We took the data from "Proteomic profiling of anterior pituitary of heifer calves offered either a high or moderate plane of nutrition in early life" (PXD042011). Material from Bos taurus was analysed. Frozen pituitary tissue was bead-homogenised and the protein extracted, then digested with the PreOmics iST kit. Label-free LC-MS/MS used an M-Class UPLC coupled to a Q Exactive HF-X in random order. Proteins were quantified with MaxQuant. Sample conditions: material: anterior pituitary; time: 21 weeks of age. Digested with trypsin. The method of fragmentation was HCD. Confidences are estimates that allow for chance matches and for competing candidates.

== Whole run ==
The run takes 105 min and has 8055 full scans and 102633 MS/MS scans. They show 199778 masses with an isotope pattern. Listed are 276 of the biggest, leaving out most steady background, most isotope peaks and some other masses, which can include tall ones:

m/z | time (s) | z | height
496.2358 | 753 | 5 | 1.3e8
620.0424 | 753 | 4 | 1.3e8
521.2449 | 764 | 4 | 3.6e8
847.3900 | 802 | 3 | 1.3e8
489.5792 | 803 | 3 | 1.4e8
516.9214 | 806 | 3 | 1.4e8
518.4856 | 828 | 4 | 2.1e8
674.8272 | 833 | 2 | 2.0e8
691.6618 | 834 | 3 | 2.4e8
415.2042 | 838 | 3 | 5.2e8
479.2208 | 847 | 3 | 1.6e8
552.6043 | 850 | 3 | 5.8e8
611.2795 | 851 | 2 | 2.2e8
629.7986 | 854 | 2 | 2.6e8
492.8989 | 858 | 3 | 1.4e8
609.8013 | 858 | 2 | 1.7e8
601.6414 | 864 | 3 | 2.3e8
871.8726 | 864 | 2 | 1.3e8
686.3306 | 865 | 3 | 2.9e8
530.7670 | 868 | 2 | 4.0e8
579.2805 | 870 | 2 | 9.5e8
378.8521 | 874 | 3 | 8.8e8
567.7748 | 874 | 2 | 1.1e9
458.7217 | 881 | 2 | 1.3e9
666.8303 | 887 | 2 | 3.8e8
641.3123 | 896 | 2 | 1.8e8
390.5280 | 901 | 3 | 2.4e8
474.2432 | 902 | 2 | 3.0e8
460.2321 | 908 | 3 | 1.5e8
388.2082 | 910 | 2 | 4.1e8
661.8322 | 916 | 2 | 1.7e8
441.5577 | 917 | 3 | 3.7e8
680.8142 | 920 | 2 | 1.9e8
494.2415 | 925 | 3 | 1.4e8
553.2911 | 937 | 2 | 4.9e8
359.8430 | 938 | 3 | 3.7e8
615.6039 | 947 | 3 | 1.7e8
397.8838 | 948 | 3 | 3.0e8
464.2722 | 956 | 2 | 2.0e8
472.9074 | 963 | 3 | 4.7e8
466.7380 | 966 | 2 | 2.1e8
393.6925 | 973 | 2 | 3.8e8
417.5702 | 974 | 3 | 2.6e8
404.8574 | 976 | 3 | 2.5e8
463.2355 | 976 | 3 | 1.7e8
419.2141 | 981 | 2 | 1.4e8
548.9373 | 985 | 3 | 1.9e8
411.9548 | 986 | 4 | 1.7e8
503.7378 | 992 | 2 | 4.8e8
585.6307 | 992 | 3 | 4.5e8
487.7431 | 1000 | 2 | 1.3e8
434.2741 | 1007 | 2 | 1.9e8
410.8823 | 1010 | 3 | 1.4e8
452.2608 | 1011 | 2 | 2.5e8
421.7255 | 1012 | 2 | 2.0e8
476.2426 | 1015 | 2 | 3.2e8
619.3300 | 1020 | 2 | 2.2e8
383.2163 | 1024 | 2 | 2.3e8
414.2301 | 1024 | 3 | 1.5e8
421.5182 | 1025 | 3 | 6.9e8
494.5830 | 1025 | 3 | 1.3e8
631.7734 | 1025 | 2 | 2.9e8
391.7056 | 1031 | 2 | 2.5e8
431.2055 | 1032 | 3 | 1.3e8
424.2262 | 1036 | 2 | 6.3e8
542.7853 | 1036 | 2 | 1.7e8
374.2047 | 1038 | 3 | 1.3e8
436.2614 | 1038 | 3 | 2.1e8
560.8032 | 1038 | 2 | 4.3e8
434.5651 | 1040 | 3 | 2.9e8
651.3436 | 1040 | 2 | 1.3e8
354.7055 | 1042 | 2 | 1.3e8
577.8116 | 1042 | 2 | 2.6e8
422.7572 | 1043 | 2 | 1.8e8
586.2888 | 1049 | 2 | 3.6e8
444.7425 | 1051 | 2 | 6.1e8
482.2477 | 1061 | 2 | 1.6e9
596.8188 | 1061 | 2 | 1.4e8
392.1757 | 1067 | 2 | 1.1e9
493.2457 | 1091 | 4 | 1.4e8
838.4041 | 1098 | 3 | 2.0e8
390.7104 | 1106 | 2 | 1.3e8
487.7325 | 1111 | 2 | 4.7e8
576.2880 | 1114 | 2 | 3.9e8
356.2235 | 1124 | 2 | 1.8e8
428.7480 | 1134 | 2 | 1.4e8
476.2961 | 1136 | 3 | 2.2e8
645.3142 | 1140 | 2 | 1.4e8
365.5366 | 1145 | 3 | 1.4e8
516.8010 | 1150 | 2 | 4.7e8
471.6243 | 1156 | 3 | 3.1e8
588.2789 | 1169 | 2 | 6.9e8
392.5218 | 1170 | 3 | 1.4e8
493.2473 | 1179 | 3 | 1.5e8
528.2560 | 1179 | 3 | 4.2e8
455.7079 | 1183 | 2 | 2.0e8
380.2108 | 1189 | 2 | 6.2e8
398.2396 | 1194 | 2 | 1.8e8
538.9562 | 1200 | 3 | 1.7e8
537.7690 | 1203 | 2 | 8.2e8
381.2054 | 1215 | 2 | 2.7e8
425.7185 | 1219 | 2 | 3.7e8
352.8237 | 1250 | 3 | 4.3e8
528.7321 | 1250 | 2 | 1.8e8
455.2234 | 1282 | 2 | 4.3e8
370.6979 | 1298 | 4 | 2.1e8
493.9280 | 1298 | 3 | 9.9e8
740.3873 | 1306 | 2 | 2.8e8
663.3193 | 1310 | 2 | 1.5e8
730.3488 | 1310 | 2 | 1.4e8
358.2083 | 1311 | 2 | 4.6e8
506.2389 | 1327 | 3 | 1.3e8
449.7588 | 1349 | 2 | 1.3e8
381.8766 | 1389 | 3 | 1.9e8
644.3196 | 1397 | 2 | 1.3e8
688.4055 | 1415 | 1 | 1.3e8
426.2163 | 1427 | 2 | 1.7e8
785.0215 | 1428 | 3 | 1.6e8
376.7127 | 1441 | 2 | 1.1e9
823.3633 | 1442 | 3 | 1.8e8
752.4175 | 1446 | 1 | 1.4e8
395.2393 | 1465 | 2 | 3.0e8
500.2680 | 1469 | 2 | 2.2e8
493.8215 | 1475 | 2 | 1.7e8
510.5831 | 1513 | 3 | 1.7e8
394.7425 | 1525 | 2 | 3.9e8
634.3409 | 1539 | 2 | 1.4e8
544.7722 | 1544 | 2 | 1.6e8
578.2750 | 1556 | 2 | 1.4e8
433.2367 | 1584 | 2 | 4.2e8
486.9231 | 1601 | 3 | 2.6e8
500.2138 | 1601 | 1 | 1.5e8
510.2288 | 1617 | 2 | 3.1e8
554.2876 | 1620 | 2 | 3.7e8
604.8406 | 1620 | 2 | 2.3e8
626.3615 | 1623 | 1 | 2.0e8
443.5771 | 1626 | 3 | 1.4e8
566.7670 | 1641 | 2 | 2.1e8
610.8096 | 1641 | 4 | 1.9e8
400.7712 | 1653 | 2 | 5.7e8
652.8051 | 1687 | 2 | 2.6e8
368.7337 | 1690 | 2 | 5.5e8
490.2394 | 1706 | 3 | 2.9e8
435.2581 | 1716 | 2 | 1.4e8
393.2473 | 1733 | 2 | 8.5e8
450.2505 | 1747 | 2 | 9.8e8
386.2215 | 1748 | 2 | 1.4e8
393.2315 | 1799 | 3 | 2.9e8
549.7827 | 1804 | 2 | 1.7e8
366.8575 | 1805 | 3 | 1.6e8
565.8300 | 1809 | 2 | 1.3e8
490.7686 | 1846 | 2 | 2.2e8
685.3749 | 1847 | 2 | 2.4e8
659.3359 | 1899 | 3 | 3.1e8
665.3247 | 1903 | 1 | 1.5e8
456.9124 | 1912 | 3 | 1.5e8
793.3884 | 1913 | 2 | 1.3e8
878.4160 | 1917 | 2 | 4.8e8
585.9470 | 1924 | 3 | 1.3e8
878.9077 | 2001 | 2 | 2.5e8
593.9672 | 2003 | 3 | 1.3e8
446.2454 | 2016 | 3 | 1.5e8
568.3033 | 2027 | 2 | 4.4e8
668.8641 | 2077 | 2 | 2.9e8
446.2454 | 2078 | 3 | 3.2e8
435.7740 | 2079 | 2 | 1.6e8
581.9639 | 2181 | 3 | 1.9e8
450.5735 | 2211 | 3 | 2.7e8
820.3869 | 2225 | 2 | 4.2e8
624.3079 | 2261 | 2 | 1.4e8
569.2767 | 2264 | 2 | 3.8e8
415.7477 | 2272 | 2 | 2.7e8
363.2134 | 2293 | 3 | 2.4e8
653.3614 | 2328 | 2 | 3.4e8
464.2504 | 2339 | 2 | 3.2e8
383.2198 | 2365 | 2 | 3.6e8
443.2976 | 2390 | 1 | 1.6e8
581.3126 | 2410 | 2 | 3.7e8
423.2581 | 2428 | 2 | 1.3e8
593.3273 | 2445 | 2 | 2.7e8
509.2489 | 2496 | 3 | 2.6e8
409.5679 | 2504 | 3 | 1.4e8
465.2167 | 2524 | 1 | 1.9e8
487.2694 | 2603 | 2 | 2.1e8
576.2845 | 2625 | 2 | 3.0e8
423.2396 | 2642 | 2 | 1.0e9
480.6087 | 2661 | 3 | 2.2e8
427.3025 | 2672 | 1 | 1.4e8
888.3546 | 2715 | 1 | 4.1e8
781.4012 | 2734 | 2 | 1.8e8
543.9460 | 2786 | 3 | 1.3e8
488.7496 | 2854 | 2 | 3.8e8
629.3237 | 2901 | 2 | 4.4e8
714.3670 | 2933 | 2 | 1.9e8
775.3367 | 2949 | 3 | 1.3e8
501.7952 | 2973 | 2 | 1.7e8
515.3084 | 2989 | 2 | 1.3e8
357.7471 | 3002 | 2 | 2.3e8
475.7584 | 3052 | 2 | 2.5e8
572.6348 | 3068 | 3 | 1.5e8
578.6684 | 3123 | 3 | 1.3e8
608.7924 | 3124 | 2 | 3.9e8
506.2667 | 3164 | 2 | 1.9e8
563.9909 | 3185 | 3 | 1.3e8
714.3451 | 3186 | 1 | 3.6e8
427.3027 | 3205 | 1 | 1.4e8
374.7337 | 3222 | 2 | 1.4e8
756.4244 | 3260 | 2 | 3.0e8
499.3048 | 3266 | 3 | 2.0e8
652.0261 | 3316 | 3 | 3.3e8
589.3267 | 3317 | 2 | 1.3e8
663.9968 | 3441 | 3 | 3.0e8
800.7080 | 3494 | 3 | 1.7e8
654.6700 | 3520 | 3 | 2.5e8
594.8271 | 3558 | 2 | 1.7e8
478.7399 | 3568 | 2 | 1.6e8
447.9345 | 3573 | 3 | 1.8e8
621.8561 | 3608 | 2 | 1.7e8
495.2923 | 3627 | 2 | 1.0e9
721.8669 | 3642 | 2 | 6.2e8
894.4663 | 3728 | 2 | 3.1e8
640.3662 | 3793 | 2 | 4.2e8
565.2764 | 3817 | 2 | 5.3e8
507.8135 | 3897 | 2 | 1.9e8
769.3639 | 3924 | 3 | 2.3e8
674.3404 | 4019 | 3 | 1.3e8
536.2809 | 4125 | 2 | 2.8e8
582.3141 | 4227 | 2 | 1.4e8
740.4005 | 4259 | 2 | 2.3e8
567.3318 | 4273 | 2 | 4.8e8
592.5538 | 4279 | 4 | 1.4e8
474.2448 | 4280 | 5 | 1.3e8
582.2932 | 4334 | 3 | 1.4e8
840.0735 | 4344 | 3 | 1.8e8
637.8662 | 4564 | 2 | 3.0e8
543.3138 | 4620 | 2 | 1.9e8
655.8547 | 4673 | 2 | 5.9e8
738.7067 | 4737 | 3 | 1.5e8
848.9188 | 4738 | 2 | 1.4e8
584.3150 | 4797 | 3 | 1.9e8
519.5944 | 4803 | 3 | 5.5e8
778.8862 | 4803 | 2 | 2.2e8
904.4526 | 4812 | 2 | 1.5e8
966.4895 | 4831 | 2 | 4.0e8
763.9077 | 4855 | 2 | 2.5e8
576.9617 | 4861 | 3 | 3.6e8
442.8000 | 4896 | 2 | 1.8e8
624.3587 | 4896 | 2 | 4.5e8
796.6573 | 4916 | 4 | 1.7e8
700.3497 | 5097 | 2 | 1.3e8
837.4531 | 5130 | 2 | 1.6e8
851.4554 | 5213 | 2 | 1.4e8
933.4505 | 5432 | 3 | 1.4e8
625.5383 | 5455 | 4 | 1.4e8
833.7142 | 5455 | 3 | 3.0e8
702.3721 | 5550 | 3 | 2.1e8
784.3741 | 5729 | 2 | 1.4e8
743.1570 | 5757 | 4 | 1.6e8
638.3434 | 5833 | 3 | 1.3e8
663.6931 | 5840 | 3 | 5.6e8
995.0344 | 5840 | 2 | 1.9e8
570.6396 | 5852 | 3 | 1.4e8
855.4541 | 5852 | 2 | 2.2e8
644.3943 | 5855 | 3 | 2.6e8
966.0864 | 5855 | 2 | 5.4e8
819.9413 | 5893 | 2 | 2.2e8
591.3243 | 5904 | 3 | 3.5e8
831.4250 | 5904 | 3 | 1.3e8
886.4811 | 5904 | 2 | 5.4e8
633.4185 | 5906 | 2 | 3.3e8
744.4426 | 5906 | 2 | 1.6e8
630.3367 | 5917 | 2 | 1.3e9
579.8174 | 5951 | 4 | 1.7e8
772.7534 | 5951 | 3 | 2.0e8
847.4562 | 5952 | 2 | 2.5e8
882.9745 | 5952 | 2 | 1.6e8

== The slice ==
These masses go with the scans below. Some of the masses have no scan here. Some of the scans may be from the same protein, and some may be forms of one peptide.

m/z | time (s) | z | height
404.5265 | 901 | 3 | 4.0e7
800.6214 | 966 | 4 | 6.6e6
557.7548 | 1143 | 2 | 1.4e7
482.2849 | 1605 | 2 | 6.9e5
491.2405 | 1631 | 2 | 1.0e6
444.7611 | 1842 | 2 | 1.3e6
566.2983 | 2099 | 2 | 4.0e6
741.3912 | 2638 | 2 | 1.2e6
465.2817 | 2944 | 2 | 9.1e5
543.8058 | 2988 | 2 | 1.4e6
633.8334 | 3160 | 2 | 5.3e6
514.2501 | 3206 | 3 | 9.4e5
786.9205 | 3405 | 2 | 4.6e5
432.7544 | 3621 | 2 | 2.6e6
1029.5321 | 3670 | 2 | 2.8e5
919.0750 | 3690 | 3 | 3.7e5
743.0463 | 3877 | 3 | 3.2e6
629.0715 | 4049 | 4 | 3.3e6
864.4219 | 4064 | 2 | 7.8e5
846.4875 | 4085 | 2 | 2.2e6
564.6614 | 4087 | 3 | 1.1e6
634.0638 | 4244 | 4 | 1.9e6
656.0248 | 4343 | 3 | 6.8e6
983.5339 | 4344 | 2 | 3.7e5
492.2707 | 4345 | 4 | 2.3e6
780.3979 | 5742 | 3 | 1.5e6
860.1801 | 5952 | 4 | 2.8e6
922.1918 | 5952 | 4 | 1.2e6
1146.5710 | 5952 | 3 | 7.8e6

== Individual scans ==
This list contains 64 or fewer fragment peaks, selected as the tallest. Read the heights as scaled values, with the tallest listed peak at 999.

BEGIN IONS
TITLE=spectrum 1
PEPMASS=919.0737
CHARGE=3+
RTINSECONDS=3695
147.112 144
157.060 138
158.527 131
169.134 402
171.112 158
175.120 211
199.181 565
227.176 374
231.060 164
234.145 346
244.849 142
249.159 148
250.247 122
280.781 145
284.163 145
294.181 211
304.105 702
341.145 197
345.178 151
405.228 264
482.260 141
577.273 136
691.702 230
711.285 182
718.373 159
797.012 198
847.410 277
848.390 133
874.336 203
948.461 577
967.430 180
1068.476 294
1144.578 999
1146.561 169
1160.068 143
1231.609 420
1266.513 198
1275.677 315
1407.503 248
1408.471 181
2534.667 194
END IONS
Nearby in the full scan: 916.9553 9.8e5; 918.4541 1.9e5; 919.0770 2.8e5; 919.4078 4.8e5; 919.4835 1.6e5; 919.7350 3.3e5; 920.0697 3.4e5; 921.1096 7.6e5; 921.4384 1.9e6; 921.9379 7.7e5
Sequence: DSGQWHYFDDSSVSPVTENQIESK (prob. 90%)
Matched peaks:
147.11 y(1) +K
234.15 y(2) +S
718.37 y(6)
847.41 y(7) +E
948.46 y(8) +T
1144.58 y(10) +PV
1231.61 y(11) +S
711.29 b(6)
874.34 b(7) +Y
345.18 y(3)-H2O
1407.50 b(12)-H2O

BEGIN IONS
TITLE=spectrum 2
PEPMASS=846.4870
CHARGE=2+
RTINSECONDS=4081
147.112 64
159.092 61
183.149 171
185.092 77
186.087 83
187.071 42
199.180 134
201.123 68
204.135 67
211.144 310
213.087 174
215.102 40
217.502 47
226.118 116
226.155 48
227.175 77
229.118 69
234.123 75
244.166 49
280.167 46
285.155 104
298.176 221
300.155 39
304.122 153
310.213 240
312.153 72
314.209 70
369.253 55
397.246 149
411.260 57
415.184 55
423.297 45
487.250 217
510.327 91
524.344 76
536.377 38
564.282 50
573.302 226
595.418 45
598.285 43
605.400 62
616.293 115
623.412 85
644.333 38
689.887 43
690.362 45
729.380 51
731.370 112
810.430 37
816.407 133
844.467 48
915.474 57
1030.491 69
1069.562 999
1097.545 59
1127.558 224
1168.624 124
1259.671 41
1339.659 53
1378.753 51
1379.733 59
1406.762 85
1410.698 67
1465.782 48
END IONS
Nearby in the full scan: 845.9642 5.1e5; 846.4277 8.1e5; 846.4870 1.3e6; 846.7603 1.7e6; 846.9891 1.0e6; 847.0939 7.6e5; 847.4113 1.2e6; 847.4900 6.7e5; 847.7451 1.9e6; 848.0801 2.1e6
Sequence: LLSPIVPQISAPQSNK (prob. 99%)
Matched peaks:
147.11 y(1) +K
573.30 y(5)
644.33 y(6) +A
731.37 y(7) +S
844.47 y(8) +I
1069.56 y(10) +PQ
1168.62 y(11) +V
1378.75 y(13) +PI
689.89 y(13)²⁺
1465.78 y(14) +S
227.18 b(2) +LL
314.21 b(3) +S
411.26 b(4) +P
524.34 b(5) +I
623.41 b(6) +V
605.40 b(6)-H2O
199.18 a(2)
595.42 a(6)
280.17 internal LSP-H2O
298.18 internal LSP
310.21 internal PIV
397.25 internal SPIV

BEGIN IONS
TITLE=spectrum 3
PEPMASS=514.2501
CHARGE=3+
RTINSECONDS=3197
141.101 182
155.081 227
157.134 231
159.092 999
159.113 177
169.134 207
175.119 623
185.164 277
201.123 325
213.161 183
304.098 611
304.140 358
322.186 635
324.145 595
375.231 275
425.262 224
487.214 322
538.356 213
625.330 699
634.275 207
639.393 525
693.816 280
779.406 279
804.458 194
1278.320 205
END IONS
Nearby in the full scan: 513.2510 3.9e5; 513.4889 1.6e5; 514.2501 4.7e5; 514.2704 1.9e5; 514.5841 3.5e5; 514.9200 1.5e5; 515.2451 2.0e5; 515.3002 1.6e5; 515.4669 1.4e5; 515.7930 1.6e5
Sequence: WHYFQGPSYSLR (prob. 99%)
Matched peaks:
175.12 y(1) +R
375.23 y(3) +SL
625.33 y(5) +SY
779.41 y(7) +GP
324.15 b(2) +WH
487.21 b(3) +Y
634.28 b(4) +F
155.08 internal GP
201.12 internal SL
159.09 immonium W

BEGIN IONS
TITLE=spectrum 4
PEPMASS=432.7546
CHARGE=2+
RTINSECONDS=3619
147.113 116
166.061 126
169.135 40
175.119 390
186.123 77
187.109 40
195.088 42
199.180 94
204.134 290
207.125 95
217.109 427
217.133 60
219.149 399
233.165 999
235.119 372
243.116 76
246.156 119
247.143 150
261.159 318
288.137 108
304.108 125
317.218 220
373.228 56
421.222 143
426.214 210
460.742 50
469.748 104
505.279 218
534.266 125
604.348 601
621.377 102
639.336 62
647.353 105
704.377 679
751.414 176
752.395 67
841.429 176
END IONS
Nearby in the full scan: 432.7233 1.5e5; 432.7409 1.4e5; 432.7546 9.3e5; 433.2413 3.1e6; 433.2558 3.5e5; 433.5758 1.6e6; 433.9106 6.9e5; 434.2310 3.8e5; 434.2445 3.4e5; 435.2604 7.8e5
Sequence: LFVGMLGK (prob. 99%)
Matched peaks:
147.11 y(1) +K
204.13 y(2) +G
317.22 y(3) +L
505.28 y(5) +GM
604.35 y(6) +V
751.41 y(7) +F
261.16 b(2) +LF
186.12 y(2)-H2O
187.11 y(2)-NH3
233.17 a(2)
288.14 internal VGM
Probably mixed in: VFIPHGLIMDR [z=3] - y(1) 175.12, b(2) 247.14, y(4) 534.27, y(5) 647.35, y(6) 704.38, y(7) 841.43

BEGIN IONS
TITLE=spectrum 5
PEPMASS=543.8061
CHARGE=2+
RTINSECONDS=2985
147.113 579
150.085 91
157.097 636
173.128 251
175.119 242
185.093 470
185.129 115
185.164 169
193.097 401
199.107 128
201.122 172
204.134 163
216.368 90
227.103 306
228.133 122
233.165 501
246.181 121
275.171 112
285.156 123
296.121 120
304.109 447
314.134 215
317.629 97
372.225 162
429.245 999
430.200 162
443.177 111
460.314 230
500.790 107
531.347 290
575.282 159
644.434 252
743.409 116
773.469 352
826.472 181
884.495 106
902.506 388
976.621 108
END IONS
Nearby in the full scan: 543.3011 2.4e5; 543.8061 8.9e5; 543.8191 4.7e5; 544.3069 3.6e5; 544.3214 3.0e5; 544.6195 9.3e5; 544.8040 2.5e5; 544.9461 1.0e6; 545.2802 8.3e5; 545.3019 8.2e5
Sequence: SPEELATLVK (prob. 99%)
Matched peaks:
147.11 y(1) +K
246.18 y(2) +V
460.31 y(4) +TL
531.35 y(5) +A
644.43 y(6) +L
773.47 y(7) +E
902.51 y(8) +E
185.09 b(2) +SP
314.13 b(3) +E
443.18 b(4) +E
296.12 b(3)-H2O
157.10 a(2)
185.13 internal LA
199.11 internal PE-CO
227.10 internal PE

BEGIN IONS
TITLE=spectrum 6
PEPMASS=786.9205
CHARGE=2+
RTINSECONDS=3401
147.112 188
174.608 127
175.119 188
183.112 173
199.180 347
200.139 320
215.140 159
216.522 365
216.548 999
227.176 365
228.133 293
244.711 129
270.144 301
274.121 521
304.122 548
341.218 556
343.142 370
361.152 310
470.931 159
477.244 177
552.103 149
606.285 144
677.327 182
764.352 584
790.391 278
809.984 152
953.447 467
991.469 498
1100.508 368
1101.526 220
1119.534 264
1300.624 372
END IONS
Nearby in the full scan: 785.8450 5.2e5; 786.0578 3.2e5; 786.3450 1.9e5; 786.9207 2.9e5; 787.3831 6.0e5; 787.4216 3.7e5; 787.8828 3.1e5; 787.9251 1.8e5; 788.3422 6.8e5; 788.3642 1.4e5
Sequence: LLNLQNLSAESQSR (prob. 99%)
Matched peaks:
175.12 y(1) +R
477.24 y(4) +SQS
606.29 y(5) +E
677.33 y(6) +A
764.35 y(7) +S
991.47 y(9) +NL
1119.53 y(10) +Q
227.18 b(2) +LL
341.22 b(3) +N
1101.53 y(10)-H2O
199.18 a(2)

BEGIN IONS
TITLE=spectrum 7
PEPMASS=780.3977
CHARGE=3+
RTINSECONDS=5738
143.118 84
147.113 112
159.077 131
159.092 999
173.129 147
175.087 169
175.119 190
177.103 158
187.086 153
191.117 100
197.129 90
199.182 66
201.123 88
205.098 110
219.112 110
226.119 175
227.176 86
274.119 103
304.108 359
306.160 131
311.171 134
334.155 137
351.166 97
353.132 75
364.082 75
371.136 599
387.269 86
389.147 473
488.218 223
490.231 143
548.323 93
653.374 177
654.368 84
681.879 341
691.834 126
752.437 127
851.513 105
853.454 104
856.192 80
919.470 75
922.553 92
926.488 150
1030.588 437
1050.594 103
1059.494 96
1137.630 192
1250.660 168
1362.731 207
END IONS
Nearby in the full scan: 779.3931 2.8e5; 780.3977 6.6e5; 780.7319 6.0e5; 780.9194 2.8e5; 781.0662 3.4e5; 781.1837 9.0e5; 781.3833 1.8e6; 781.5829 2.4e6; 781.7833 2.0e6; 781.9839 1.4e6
Sequence: DSWVFGGIDPQSGAAVVHEIVR (prob. 99%)
Matched peaks:
175.12 y(1) +R
387.27 y(3) +IV
653.37 y(5) +HE
752.44 y(6) +V
851.51 y(7) +V
922.55 y(8) +A
1050.59 y(10) +GA
1137.63 y(11) +S
1362.73 y(13) +PQ
681.88 y(13)²⁺
926.49 y(18)²⁺
389.15 b(3) +DSW
488.22 b(4) +V
371.14 b(3)-H2O
177.10 internal FG-CO
205.10 internal FG
226.12 internal PQ
274.12 internal SW
159.09 immonium W

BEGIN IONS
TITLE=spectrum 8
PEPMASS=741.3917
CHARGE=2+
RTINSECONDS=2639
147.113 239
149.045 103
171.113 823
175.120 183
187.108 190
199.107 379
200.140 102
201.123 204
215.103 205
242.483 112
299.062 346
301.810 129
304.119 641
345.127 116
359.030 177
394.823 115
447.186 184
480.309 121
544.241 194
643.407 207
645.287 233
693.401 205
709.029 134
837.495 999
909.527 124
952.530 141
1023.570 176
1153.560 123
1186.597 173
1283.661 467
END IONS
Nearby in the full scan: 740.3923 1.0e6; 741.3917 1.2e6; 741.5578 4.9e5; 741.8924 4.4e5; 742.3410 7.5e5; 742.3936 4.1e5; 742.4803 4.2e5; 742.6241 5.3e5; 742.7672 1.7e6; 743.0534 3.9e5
Sequence: TPPYADPGLQAPVR (prob. 90%)
Matched peaks:
175.12 y(1) +R
837.50 y(8)
952.53 y(9) +D
1023.57 y(10) +A
1283.66 y(12) +PY
199.11 b(2) +TP
645.29 b(6)
171.11 a(2)
447.19 internal PYAD
544.24 internal PPYAD

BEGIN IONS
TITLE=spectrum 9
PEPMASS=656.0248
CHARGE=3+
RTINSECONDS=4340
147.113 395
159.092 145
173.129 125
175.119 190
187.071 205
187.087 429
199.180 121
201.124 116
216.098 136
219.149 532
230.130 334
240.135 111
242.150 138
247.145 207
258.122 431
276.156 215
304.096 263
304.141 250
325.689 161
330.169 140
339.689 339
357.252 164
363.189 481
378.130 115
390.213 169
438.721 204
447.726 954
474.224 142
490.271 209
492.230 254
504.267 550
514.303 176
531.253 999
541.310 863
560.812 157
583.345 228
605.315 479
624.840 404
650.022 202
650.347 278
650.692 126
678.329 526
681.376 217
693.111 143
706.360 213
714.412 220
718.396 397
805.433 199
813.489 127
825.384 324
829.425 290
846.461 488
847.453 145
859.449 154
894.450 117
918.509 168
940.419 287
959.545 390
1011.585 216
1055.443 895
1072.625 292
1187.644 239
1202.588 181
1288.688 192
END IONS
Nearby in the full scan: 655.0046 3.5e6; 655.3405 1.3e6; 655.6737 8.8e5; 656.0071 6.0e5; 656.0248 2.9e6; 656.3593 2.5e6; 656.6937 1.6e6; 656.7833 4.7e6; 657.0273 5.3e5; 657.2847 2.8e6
Sequence: RLEAAHTDLLQLLESEK (prob. 99%)
Matched peaks:
147.11 y(1) +K
276.16 y(2) +E
363.19 y(3) +S
492.23 y(4) +E
605.32 y(5) +L
718.40 y(6) +L
846.46 y(7) +Q
959.55 y(8) +L
1072.63 y(9) +L
1187.64 y(10) +D
1288.69 y(11) +T
541.31 b(5)
339.69 b(6)²⁺ +H
390.21 b(7)²⁺ +T
894.45 b(8) +D
447.73 b(8)²⁺
504.27 b(9)²⁺ +L
560.81 b(10)²⁺ +L
624.84 b(11)²⁺ +Q
681.38 b(12)²⁺ +L
474.22 y(4)-H2O
829.43 y(7)-NH3
438.72 b(8)-H2O²⁺
650.02 precursor-H2O³⁺
650.35 precursor-NH3³⁺
242.15 internal LQ
330.17 internal TDL
Probably mixed in: AWDDFFPGSDR [z=2] - y(1) 175.12, b(2) 258.12, y(5) 531.25, y(7) 825.38, y(8) 940.42, y(9) 1055.44

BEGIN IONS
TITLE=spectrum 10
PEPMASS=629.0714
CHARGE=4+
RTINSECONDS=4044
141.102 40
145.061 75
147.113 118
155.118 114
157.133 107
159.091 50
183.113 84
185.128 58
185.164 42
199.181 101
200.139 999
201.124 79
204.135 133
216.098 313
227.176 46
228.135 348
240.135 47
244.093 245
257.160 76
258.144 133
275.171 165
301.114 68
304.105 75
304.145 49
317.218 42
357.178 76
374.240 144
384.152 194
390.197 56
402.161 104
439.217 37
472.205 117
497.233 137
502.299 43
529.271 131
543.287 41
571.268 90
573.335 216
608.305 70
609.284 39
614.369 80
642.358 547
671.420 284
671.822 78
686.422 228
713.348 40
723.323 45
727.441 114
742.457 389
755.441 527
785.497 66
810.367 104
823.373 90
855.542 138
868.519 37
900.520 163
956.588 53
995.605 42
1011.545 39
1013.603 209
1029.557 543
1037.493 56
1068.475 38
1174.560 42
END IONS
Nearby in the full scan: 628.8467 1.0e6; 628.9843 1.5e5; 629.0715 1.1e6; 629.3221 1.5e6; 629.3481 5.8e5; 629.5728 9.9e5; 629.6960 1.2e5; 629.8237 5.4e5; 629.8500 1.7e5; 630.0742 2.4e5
Sequence: GRESVLIISTDPAHNISDAFDQK (prob. 99%)
Matched peaks:
147.11 y(1) +K
275.17 y(2) +Q
390.20 y(3) +D
608.31 y(5) +AF
723.32 y(6) +D
810.37 y(7) +S
1037.49 y(9) +NI
1174.56 y(10) +H
671.82 y(12)²⁺ +PA
823.37 y(15)²⁺ +STD
529.27 b(5)
642.36 b(6) +L
755.44 b(7) +I
868.52 b(8) +I
257.16 y(2)-H2O
258.14 y(2)-NH3
727.44 a(7)
Probably mixed in: NIEDVIAQGIGK [z=2] - y(2) 204.14, b(2) 228.14, y(3) 317.22, b(3) 357.18, y(4) 374.24, b(4) 472.21, y(5) 502.30, b(5) 571.27, y(6) 573.34, y(7) 686.42, y(9) 900.52, y(10) 1029.56

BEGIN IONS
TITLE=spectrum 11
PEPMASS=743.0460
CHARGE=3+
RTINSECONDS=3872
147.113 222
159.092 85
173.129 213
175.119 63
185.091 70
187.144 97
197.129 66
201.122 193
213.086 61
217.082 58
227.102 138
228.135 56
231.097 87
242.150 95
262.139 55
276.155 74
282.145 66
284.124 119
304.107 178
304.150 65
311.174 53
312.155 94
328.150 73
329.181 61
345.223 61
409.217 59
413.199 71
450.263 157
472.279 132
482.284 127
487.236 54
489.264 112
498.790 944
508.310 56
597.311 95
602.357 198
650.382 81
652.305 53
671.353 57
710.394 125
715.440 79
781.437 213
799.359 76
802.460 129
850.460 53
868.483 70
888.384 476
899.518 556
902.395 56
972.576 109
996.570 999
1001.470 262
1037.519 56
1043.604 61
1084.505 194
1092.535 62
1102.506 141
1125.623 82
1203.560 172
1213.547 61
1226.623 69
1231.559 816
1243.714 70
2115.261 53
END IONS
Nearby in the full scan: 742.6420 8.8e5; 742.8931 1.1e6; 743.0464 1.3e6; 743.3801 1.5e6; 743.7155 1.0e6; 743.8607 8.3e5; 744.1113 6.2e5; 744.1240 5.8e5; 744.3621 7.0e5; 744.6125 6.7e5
Sequence: VWSRDEDITEPPSILAAAEK (prob. 99%)
Matched peaks:
147.11 y(1) +K
276.16 y(2) +E
489.26 y(5) +AAA
602.36 y(6) +L
715.44 y(7) +I
802.46 y(8) +S
899.52 y(9) +P
450.26 y(9)²⁺
996.57 y(10) +P
498.79 y(10)²⁺
1125.62 y(11) +E
888.38 b(7)
1001.47 b(8) +I
1102.51 b(9) +T
1231.56 b(10) +E
329.18 y(3)-H2O
1084.51 b(9)-H2O
1213.55 b(10)-H2O
1203.56 a(10)
173.13 internal SI-CO
185.09 internal PS
201.12 internal SI
213.09 internal TE-H2O
227.10 internal EP
231.10 internal TE
282.15 internal PPS
328.15 internal TEP
508.31 internal PPSIL
159.09 immonium W

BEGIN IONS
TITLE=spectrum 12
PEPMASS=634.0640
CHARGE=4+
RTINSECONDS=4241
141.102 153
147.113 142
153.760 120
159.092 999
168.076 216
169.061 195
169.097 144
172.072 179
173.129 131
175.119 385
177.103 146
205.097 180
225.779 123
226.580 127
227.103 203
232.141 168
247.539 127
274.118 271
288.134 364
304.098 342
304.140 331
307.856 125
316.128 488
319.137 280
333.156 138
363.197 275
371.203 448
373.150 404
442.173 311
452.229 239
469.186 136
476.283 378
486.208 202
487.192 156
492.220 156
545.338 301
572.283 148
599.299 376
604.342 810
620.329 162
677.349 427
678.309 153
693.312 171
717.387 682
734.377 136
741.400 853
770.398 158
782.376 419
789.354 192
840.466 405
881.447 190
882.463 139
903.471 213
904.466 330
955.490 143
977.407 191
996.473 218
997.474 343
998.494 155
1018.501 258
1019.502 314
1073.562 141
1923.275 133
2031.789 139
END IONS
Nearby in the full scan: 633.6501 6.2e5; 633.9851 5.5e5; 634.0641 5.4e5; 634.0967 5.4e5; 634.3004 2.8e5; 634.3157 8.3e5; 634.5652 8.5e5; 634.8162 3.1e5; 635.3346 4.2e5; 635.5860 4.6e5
Sequence: QGFGNPAGEHWLGNEVVHQLTSR (prob. 90%)
Matched peaks:
175.12 y(1) +R
363.20 y(3) +TS
476.28 y(4) +L
604.34 y(5) +Q
741.40 y(6) +H
371.20 y(6)²⁺
840.47 y(7) +V
620.33 y(11)²⁺
677.35 y(18)³⁺
734.38 y(20)³⁺ +GN
333.16 b(3) +QGF
168.08 b(2)-H2O
169.06 b(2)-NH3
316.13 b(3)-NH3
373.15 b(4)-NH3
486.21 b(5)-H2O
487.19 b(5)-NH3
141.10 internal PA-CO
169.10 internal PA
172.07 internal GN
177.10 internal GF-CO
205.10 internal GF
492.22 internal PAGEH
159.09 immonium W
Probably mixed in: DRELGPGGVDWGDSLGLR [z=3] - y(5) 545.34, y(7) 717.39, b(8) 782.38, b(9) 881.45, y(8) 903.47, b(10) 996.47, y(9) 1018.50

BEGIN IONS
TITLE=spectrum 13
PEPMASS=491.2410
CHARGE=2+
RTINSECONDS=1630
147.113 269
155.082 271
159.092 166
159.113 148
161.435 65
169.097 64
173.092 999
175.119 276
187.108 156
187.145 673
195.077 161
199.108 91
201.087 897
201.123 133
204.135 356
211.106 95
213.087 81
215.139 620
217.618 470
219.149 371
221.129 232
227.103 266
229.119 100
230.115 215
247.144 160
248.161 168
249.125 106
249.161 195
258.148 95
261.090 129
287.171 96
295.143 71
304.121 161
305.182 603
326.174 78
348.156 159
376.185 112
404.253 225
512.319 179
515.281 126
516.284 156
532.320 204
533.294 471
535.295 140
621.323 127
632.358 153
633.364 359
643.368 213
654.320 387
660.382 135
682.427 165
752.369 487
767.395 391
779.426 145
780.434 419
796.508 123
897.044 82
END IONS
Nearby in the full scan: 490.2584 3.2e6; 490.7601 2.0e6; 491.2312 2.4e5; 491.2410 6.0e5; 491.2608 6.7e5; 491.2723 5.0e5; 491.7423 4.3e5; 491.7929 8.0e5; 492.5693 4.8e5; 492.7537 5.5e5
Sequence: TQMEMLTK (prob. 45%)
Matched peaks:
147.11 y(1) +K
248.16 y(2) +T
621.32 y(5) +EML
752.37 y(6) +M
230.12 b(2) +TQ
213.09 b(2)-NH3
Probably mixed in: RLLELGPKPEVAQQTRK [z=4] - b(4) 512.32, y(4) 532.32, y(5) 660.38, b(6) 682.43

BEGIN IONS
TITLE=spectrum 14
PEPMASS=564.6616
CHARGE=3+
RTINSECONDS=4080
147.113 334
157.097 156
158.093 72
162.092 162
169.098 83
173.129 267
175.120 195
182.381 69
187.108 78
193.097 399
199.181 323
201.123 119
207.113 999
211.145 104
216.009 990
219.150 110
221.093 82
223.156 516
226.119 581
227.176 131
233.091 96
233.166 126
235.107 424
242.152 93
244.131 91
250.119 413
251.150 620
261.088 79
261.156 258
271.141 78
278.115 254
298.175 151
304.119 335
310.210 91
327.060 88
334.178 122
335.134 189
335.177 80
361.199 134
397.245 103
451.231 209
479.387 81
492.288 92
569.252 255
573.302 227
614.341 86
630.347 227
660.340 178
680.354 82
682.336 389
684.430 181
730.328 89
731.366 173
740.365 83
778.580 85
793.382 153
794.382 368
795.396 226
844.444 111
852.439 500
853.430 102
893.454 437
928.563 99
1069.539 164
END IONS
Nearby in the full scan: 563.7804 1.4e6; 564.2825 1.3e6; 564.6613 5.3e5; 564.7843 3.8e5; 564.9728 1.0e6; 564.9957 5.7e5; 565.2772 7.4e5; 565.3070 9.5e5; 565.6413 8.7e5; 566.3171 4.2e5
The same neutral mass as scan 2, in a different charge state and at about the same time. Recurring here: scan 2's b(2), y(1), y(5) and y(7).
Sequence: LLSPIVPQISAPQSNK (prob. 90%)
Matched peaks:
147.11 y(1) +K
261.16 y(2) +N
573.30 y(5) +PQS
731.37 y(7) +SA
227.18 b(2) +LL
244.13 y(2)-NH3
199.18 a(2)
Probably mixed in: NYGLLSC(cam)FR [z=2] - y(1) 175.12, b(2) 278.12, b(3) 335.13, y(4) 569.25, y(5) 682.34, y(7) 852.44

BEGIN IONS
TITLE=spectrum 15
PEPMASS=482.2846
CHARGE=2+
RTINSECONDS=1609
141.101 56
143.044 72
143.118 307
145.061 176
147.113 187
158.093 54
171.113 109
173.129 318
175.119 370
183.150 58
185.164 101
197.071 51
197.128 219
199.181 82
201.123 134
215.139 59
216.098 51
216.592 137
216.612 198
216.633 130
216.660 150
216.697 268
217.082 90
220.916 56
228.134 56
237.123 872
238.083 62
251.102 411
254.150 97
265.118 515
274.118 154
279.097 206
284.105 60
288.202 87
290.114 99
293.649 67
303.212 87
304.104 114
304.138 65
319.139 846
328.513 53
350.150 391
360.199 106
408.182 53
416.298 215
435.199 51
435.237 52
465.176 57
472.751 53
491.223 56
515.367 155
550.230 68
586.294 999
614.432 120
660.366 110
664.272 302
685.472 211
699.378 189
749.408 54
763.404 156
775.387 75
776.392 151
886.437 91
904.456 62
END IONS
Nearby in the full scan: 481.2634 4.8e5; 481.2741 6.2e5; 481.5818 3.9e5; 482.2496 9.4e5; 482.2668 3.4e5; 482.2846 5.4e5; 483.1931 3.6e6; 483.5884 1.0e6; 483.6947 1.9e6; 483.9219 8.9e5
Sequence: DYAVVLRK (prob. 90%)
Matched peaks:
147.11 y(1) +K
303.21 y(2) +R
416.30 y(3) +L
515.37 y(4) +V
614.43 y(5) +V
685.47 y(6) +A
279.10 b(2) +DY
251.10 a(2)

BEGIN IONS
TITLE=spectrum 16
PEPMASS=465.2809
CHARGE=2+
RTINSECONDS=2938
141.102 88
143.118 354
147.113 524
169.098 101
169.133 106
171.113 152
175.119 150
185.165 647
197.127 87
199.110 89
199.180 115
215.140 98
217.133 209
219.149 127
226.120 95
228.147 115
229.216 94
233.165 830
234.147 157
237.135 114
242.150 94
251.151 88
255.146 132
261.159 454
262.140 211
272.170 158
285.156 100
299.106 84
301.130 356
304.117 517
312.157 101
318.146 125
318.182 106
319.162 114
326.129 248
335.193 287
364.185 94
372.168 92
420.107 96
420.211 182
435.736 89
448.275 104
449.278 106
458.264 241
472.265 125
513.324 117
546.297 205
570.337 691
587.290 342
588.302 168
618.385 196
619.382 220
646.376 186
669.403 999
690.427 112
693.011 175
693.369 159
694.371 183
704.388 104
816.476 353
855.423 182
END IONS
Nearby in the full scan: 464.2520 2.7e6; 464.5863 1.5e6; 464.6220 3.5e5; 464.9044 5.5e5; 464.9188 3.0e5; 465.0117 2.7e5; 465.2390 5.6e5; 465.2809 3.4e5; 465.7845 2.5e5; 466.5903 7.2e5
Sequence: LFVGQIPR (prob. 90%)
Matched peaks:
175.12 y(1) +R
272.17 y(2) +P
513.32 y(4) +QI
570.34 y(5) +G
669.40 y(6) +V
816.48 y(7) +F
261.16 b(2) +LF
255.15 y(2)-NH3
233.17 a(2)
285.16 internal VGQ
Probably mixed in: YHASELAGLITSK [z=3] - y(1) 147.11, y(2) 234.15, b(2) 301.13, y(3) 335.19, b(3) 372.17, y(4) 448.28, y(6) 618.39

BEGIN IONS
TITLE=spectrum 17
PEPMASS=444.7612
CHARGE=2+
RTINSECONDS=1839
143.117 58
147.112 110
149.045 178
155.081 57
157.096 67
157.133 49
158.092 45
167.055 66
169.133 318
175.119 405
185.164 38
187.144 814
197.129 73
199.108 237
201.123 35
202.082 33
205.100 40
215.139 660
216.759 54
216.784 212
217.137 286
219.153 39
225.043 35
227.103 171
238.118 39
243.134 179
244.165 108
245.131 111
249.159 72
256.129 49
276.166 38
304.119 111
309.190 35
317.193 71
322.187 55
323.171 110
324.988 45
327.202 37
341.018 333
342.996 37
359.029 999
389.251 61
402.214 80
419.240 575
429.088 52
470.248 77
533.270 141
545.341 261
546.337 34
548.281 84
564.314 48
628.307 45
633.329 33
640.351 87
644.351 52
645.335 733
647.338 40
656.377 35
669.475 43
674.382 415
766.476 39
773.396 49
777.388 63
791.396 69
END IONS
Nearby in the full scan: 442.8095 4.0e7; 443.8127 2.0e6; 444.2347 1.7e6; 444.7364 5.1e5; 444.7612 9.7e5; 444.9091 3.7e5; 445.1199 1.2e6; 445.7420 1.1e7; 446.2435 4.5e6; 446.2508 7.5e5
Sequence: TLEGVITR (prob. 65%)
Matched peaks:
175.12 y(1) +R
276.17 y(2) +T
389.25 y(3) +I
545.34 y(5) +GV
674.38 y(6) +E
215.14 b(2) +TL
158.09 y(1)-NH3
656.38 y(6)-H2O
197.13 b(2)-H2O
187.14 a(2)

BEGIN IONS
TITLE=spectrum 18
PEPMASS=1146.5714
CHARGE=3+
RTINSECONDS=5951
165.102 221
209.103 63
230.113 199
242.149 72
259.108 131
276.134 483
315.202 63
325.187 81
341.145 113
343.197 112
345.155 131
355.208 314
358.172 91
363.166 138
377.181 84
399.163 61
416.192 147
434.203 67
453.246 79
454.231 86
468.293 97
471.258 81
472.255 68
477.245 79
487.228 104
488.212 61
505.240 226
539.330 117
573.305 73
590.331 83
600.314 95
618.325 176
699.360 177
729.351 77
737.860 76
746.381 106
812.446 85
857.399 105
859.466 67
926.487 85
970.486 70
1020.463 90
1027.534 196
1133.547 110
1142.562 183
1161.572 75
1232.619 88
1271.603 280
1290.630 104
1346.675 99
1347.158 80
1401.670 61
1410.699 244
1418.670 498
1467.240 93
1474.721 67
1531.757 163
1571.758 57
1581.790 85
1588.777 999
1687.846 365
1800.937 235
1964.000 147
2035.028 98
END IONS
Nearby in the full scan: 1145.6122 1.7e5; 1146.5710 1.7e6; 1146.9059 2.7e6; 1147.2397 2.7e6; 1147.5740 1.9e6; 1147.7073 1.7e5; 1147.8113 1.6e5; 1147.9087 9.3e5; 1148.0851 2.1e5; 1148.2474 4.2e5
Sequence: FQSAAIGALQEASEAYLVGLFEDTNLC(cam)AIHAK (prob. 99%)
Matched peaks:
355.21 y(3) +HAK
468.29 y(4) +I
539.33 y(5) +A
699.36 y(6) +C(cam)
812.45 y(7) +L
926.49 y(8) +N
1027.53 y(9) +T
1142.56 y(10) +D
1271.60 y(11) +E
1418.67 y(12) +F
1531.76 y(13) +L
1588.78 y(14) +G
1687.85 y(15) +V
1800.94 y(16) +L
1964.00 y(17) +Y
2035.03 y(18) +A
1161.57 y(21)²⁺ +ASE
1346.68 y(24)²⁺ +LQE
1410.70 y(26)²⁺ +GA
1467.24 y(27)²⁺ +I
1581.79 y(30)²⁺ +SAA
276.13 b(2) +FQ
363.17 b(3) +S
434.20 b(4) +A
505.24 b(5) +A
618.33 b(6) +I
746.38 b(8) +GA
859.47 b(9) +L
1474.72 b(15)
1571.76 y(14)-NH3
259.11 b(2)-NH3
345.16 b(3)-H2O
416.19 b(4)-H2O
487.23 b(5)-H2O
488.21 b(5)-NH3
600.31 b(6)-H2O
729.35 b(8)-NH3
477.25 a(5)
590.33 a(6)
209.10 internal HA
230.11 internal SAA
242.15 internal LQ
343.20 internal SAAI
358.17 internal QSAA

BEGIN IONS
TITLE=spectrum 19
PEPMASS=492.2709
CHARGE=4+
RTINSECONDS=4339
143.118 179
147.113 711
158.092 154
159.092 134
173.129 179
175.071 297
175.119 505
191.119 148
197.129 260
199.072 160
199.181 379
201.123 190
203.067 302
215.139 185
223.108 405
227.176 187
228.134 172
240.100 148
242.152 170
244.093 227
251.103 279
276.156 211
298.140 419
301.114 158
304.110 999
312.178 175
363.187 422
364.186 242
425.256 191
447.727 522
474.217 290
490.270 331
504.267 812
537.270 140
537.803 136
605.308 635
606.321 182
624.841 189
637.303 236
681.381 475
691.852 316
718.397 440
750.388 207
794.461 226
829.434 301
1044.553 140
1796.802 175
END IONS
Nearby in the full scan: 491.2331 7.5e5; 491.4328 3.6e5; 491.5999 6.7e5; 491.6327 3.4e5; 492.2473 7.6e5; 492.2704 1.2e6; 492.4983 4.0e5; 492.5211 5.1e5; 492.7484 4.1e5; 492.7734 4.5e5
The same neutral mass as scan 9, at another charge and at about the same time. Recurring here: that scan's b(9)²⁺, b(11)²⁺, b(12)²⁺, y(1), y(2), y(3), y(5) and y(6).
Sequence: RLEAAHTDLLQLLESEK (prob. 90%)
Matched peaks:
147.11 y(1) +K
276.16 y(2) +E
363.19 y(3) +S
605.31 y(5) +LE
718.40 y(6) +L
447.73 b(8)²⁺
504.27 b(9)²⁺ +L
624.84 b(11)²⁺ +LQ
681.38 b(12)²⁺ +L
474.22 y(4)-H2O
829.43 y(7)-NH3
191.12 b(3)-H2O²⁺

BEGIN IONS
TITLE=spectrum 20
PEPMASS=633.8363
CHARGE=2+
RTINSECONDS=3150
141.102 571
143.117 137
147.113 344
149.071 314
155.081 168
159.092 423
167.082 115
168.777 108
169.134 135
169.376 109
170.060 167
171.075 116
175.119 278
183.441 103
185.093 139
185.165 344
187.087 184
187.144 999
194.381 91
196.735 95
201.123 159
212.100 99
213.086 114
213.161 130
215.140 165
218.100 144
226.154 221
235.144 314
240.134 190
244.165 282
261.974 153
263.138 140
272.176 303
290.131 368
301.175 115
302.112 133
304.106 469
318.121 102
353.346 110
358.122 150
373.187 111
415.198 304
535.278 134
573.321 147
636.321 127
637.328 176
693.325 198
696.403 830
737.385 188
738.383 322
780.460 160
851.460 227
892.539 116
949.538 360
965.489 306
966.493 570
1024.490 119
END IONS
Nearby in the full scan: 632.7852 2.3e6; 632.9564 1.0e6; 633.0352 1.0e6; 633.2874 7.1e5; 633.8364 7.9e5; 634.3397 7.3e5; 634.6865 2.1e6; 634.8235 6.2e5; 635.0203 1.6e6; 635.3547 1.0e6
Sequence: WMGPVPPAVNAK (prob. 65%)
Matched peaks:
147.11 y(1) +K
696.40 y(7)
892.54 y(9) +PV
949.54 y(10) +G
318.12 b(2) +WM
201.12 y(2)-NH3
290.13 a(2)
159.09 immonium W

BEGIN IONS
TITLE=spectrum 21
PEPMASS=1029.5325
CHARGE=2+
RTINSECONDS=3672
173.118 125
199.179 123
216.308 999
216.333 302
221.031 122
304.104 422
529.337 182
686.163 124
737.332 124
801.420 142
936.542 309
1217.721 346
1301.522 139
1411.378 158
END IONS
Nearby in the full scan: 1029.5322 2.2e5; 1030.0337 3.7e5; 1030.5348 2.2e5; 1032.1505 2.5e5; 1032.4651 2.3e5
Sequence: MPDEPAEAPALPAPAAPVVSK (prob. 60%)
Matched peaks:
529.34 y(5)
936.54 y(10)
1217.72 y(13) +PAL

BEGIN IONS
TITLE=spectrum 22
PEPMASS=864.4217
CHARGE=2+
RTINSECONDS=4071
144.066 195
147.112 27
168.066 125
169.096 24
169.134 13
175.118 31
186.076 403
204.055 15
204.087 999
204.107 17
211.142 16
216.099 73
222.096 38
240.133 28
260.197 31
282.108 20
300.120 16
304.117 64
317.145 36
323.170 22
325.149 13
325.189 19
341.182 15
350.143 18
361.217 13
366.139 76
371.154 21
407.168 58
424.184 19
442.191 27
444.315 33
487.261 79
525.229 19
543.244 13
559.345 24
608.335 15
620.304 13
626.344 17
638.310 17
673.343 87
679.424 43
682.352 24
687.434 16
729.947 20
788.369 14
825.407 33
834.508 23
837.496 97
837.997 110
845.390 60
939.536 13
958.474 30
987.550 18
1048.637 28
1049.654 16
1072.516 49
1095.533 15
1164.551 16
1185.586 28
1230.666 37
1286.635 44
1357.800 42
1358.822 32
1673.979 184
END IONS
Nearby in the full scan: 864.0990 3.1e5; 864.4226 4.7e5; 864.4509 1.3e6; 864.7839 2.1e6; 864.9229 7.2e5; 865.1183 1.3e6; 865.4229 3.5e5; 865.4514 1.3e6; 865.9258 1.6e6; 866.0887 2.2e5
Sequence: DSPAATLNLGDWPSQR (prob. 99%)
Matched peaks:
175.12 y(1) +R
487.26 y(4) +PSQ
673.34 y(5) +W
788.37 y(6) +D
845.39 y(7) +G
958.47 y(8) +L
1072.52 y(9) +N
1185.59 y(10) +L
1286.64 y(11) +T
300.12 b(3) +DSP
371.15 b(4) +A
442.19 b(5) +A
543.24 b(6) +T
282.11 b(3)-H2O
424.18 b(5)-H2O
525.23 b(6)-H2O
638.31 b(7)-H2O

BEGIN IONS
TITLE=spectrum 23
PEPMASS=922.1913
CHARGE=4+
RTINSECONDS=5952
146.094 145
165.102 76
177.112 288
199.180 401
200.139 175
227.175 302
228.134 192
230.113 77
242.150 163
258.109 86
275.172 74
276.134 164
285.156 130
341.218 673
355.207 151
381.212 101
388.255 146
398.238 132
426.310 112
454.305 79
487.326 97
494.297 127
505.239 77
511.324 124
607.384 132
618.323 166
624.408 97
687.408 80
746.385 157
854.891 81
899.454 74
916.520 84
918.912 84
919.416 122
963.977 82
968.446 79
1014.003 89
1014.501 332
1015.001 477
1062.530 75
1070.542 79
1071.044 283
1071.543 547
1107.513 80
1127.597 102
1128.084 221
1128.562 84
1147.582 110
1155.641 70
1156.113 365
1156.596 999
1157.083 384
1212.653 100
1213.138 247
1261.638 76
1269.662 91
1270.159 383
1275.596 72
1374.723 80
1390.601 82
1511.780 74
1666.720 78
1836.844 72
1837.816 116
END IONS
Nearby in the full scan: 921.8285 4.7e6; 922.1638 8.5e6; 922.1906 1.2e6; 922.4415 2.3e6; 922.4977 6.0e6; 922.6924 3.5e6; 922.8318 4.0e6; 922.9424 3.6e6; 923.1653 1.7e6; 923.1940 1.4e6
Sequence: FQSAAIGALQEASEAYLVGLFEDTNLC(gsh)AIHAK (prob. 35%)
Matched peaks:
355.21 y(3) +HAK
1275.60 y(9)
1390.60 y(10) +D
1666.72 y(12) +FE
1836.84 y(14) +GL
918.91 y(14)²⁺
968.45 y(15)²⁺ +V
276.13 b(2) +FQ
505.24 b(5) +SAA
618.32 b(6) +I
746.39 b(8) +GA
200.14 y(2)-H2O
919.42 y(14)²⁺ iso1

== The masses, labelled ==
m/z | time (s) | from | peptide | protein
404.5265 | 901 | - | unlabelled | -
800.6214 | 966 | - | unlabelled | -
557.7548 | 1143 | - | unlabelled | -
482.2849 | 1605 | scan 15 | DYAVVLRK | FOLH1
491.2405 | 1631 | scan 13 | TQMEMLTK (only a guess) | RAD50, if the peptide is right
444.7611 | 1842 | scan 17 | TLEGVITR (uncertain) | RAD50, if the peptide is right
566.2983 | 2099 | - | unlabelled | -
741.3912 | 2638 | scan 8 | TPPYADPGLQAPVR | RELA
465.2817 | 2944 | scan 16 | LFVGQIPR | CELF6
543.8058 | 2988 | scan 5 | SPEELATLVK | RABGGTA
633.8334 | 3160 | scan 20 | WMGPVPPAVNAK (uncertain) | GSTK1, if the peptide is right
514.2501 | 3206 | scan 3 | WHYFQGPSYSLR | ANGPT4
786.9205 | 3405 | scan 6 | LLNLQNLSAESQSR | SUPV3L1
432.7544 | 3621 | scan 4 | LFVGMLGK | CELF6
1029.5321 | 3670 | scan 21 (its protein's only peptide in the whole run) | MPDEPAEAPALPAPAAPVVSK (uncertain) | BRD3, if the peptide is right (rests on one peptide)
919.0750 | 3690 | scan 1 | DSGQWHYFDDSSVSPVTENQIESK | USP11
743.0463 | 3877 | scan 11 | VWSRDEDITEPPSILAAAEK | GSTK1
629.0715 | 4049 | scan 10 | GRESVLIISTDPAHNISDAFDQK | GET3
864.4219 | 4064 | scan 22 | DSPAATLNLGDWPSQR | ANGPT4
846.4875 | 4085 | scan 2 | LLSPIVPQISAPQSNK | NUP93
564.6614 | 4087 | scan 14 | LLSPIVPQISAPQSNK | NUP93
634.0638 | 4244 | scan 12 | QGFGNPAGEHWLGNEVVHQLTSR | ANGPT4
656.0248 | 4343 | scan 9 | RLEAAHTDLLQLLESEK | TBCA
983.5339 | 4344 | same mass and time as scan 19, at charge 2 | RLEAAHTDLLQLLESEK | TBCA
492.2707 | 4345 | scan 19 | RLEAAHTDLLQLLESEK | TBCA
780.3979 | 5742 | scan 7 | DSWVFGGIDPQSGAAVVHEIVR | FOLH1
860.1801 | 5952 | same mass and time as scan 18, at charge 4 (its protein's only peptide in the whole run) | FQSAAIGALQEASEAYLVGLFEDTNLC(cam)AIHAK | H3-3A (or a close relative) (rests on one peptide)
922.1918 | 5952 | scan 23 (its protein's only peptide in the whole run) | FQSAAIGALQEASEAYLVGLFEDTNLC(gsh)AIHAK (only a guess) | H3-3A (or a close relative), if the peptide is right (rests on one peptide)
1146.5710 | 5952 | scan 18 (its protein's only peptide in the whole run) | FQSAAIGALQEASEAYLVGLFEDTNLC(cam)AIHAK | H3-3A (or a close relative) (rests on one peptide)

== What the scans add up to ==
- Scans 3, 12 and 22: 3 peptides of Angiopoietin-4 (ANGPT4, Q24K15). These scans cover residues 71-86, 346-368 and 476-487 of its 498 residues.
- Scans 4 and 16: 2 peptides of CUGBP Elav-like family member 6 (CELF6, A0ABI0NSZ3). These scans cover residues 48-55 and 136-143 of its 481 residues.
- Scans 7 and 15: 2 peptides of glutamate carboxypeptidase II (FOLH1, F1MUP1). These scans cover residues 383-404 and 603-610 of its 754 residues.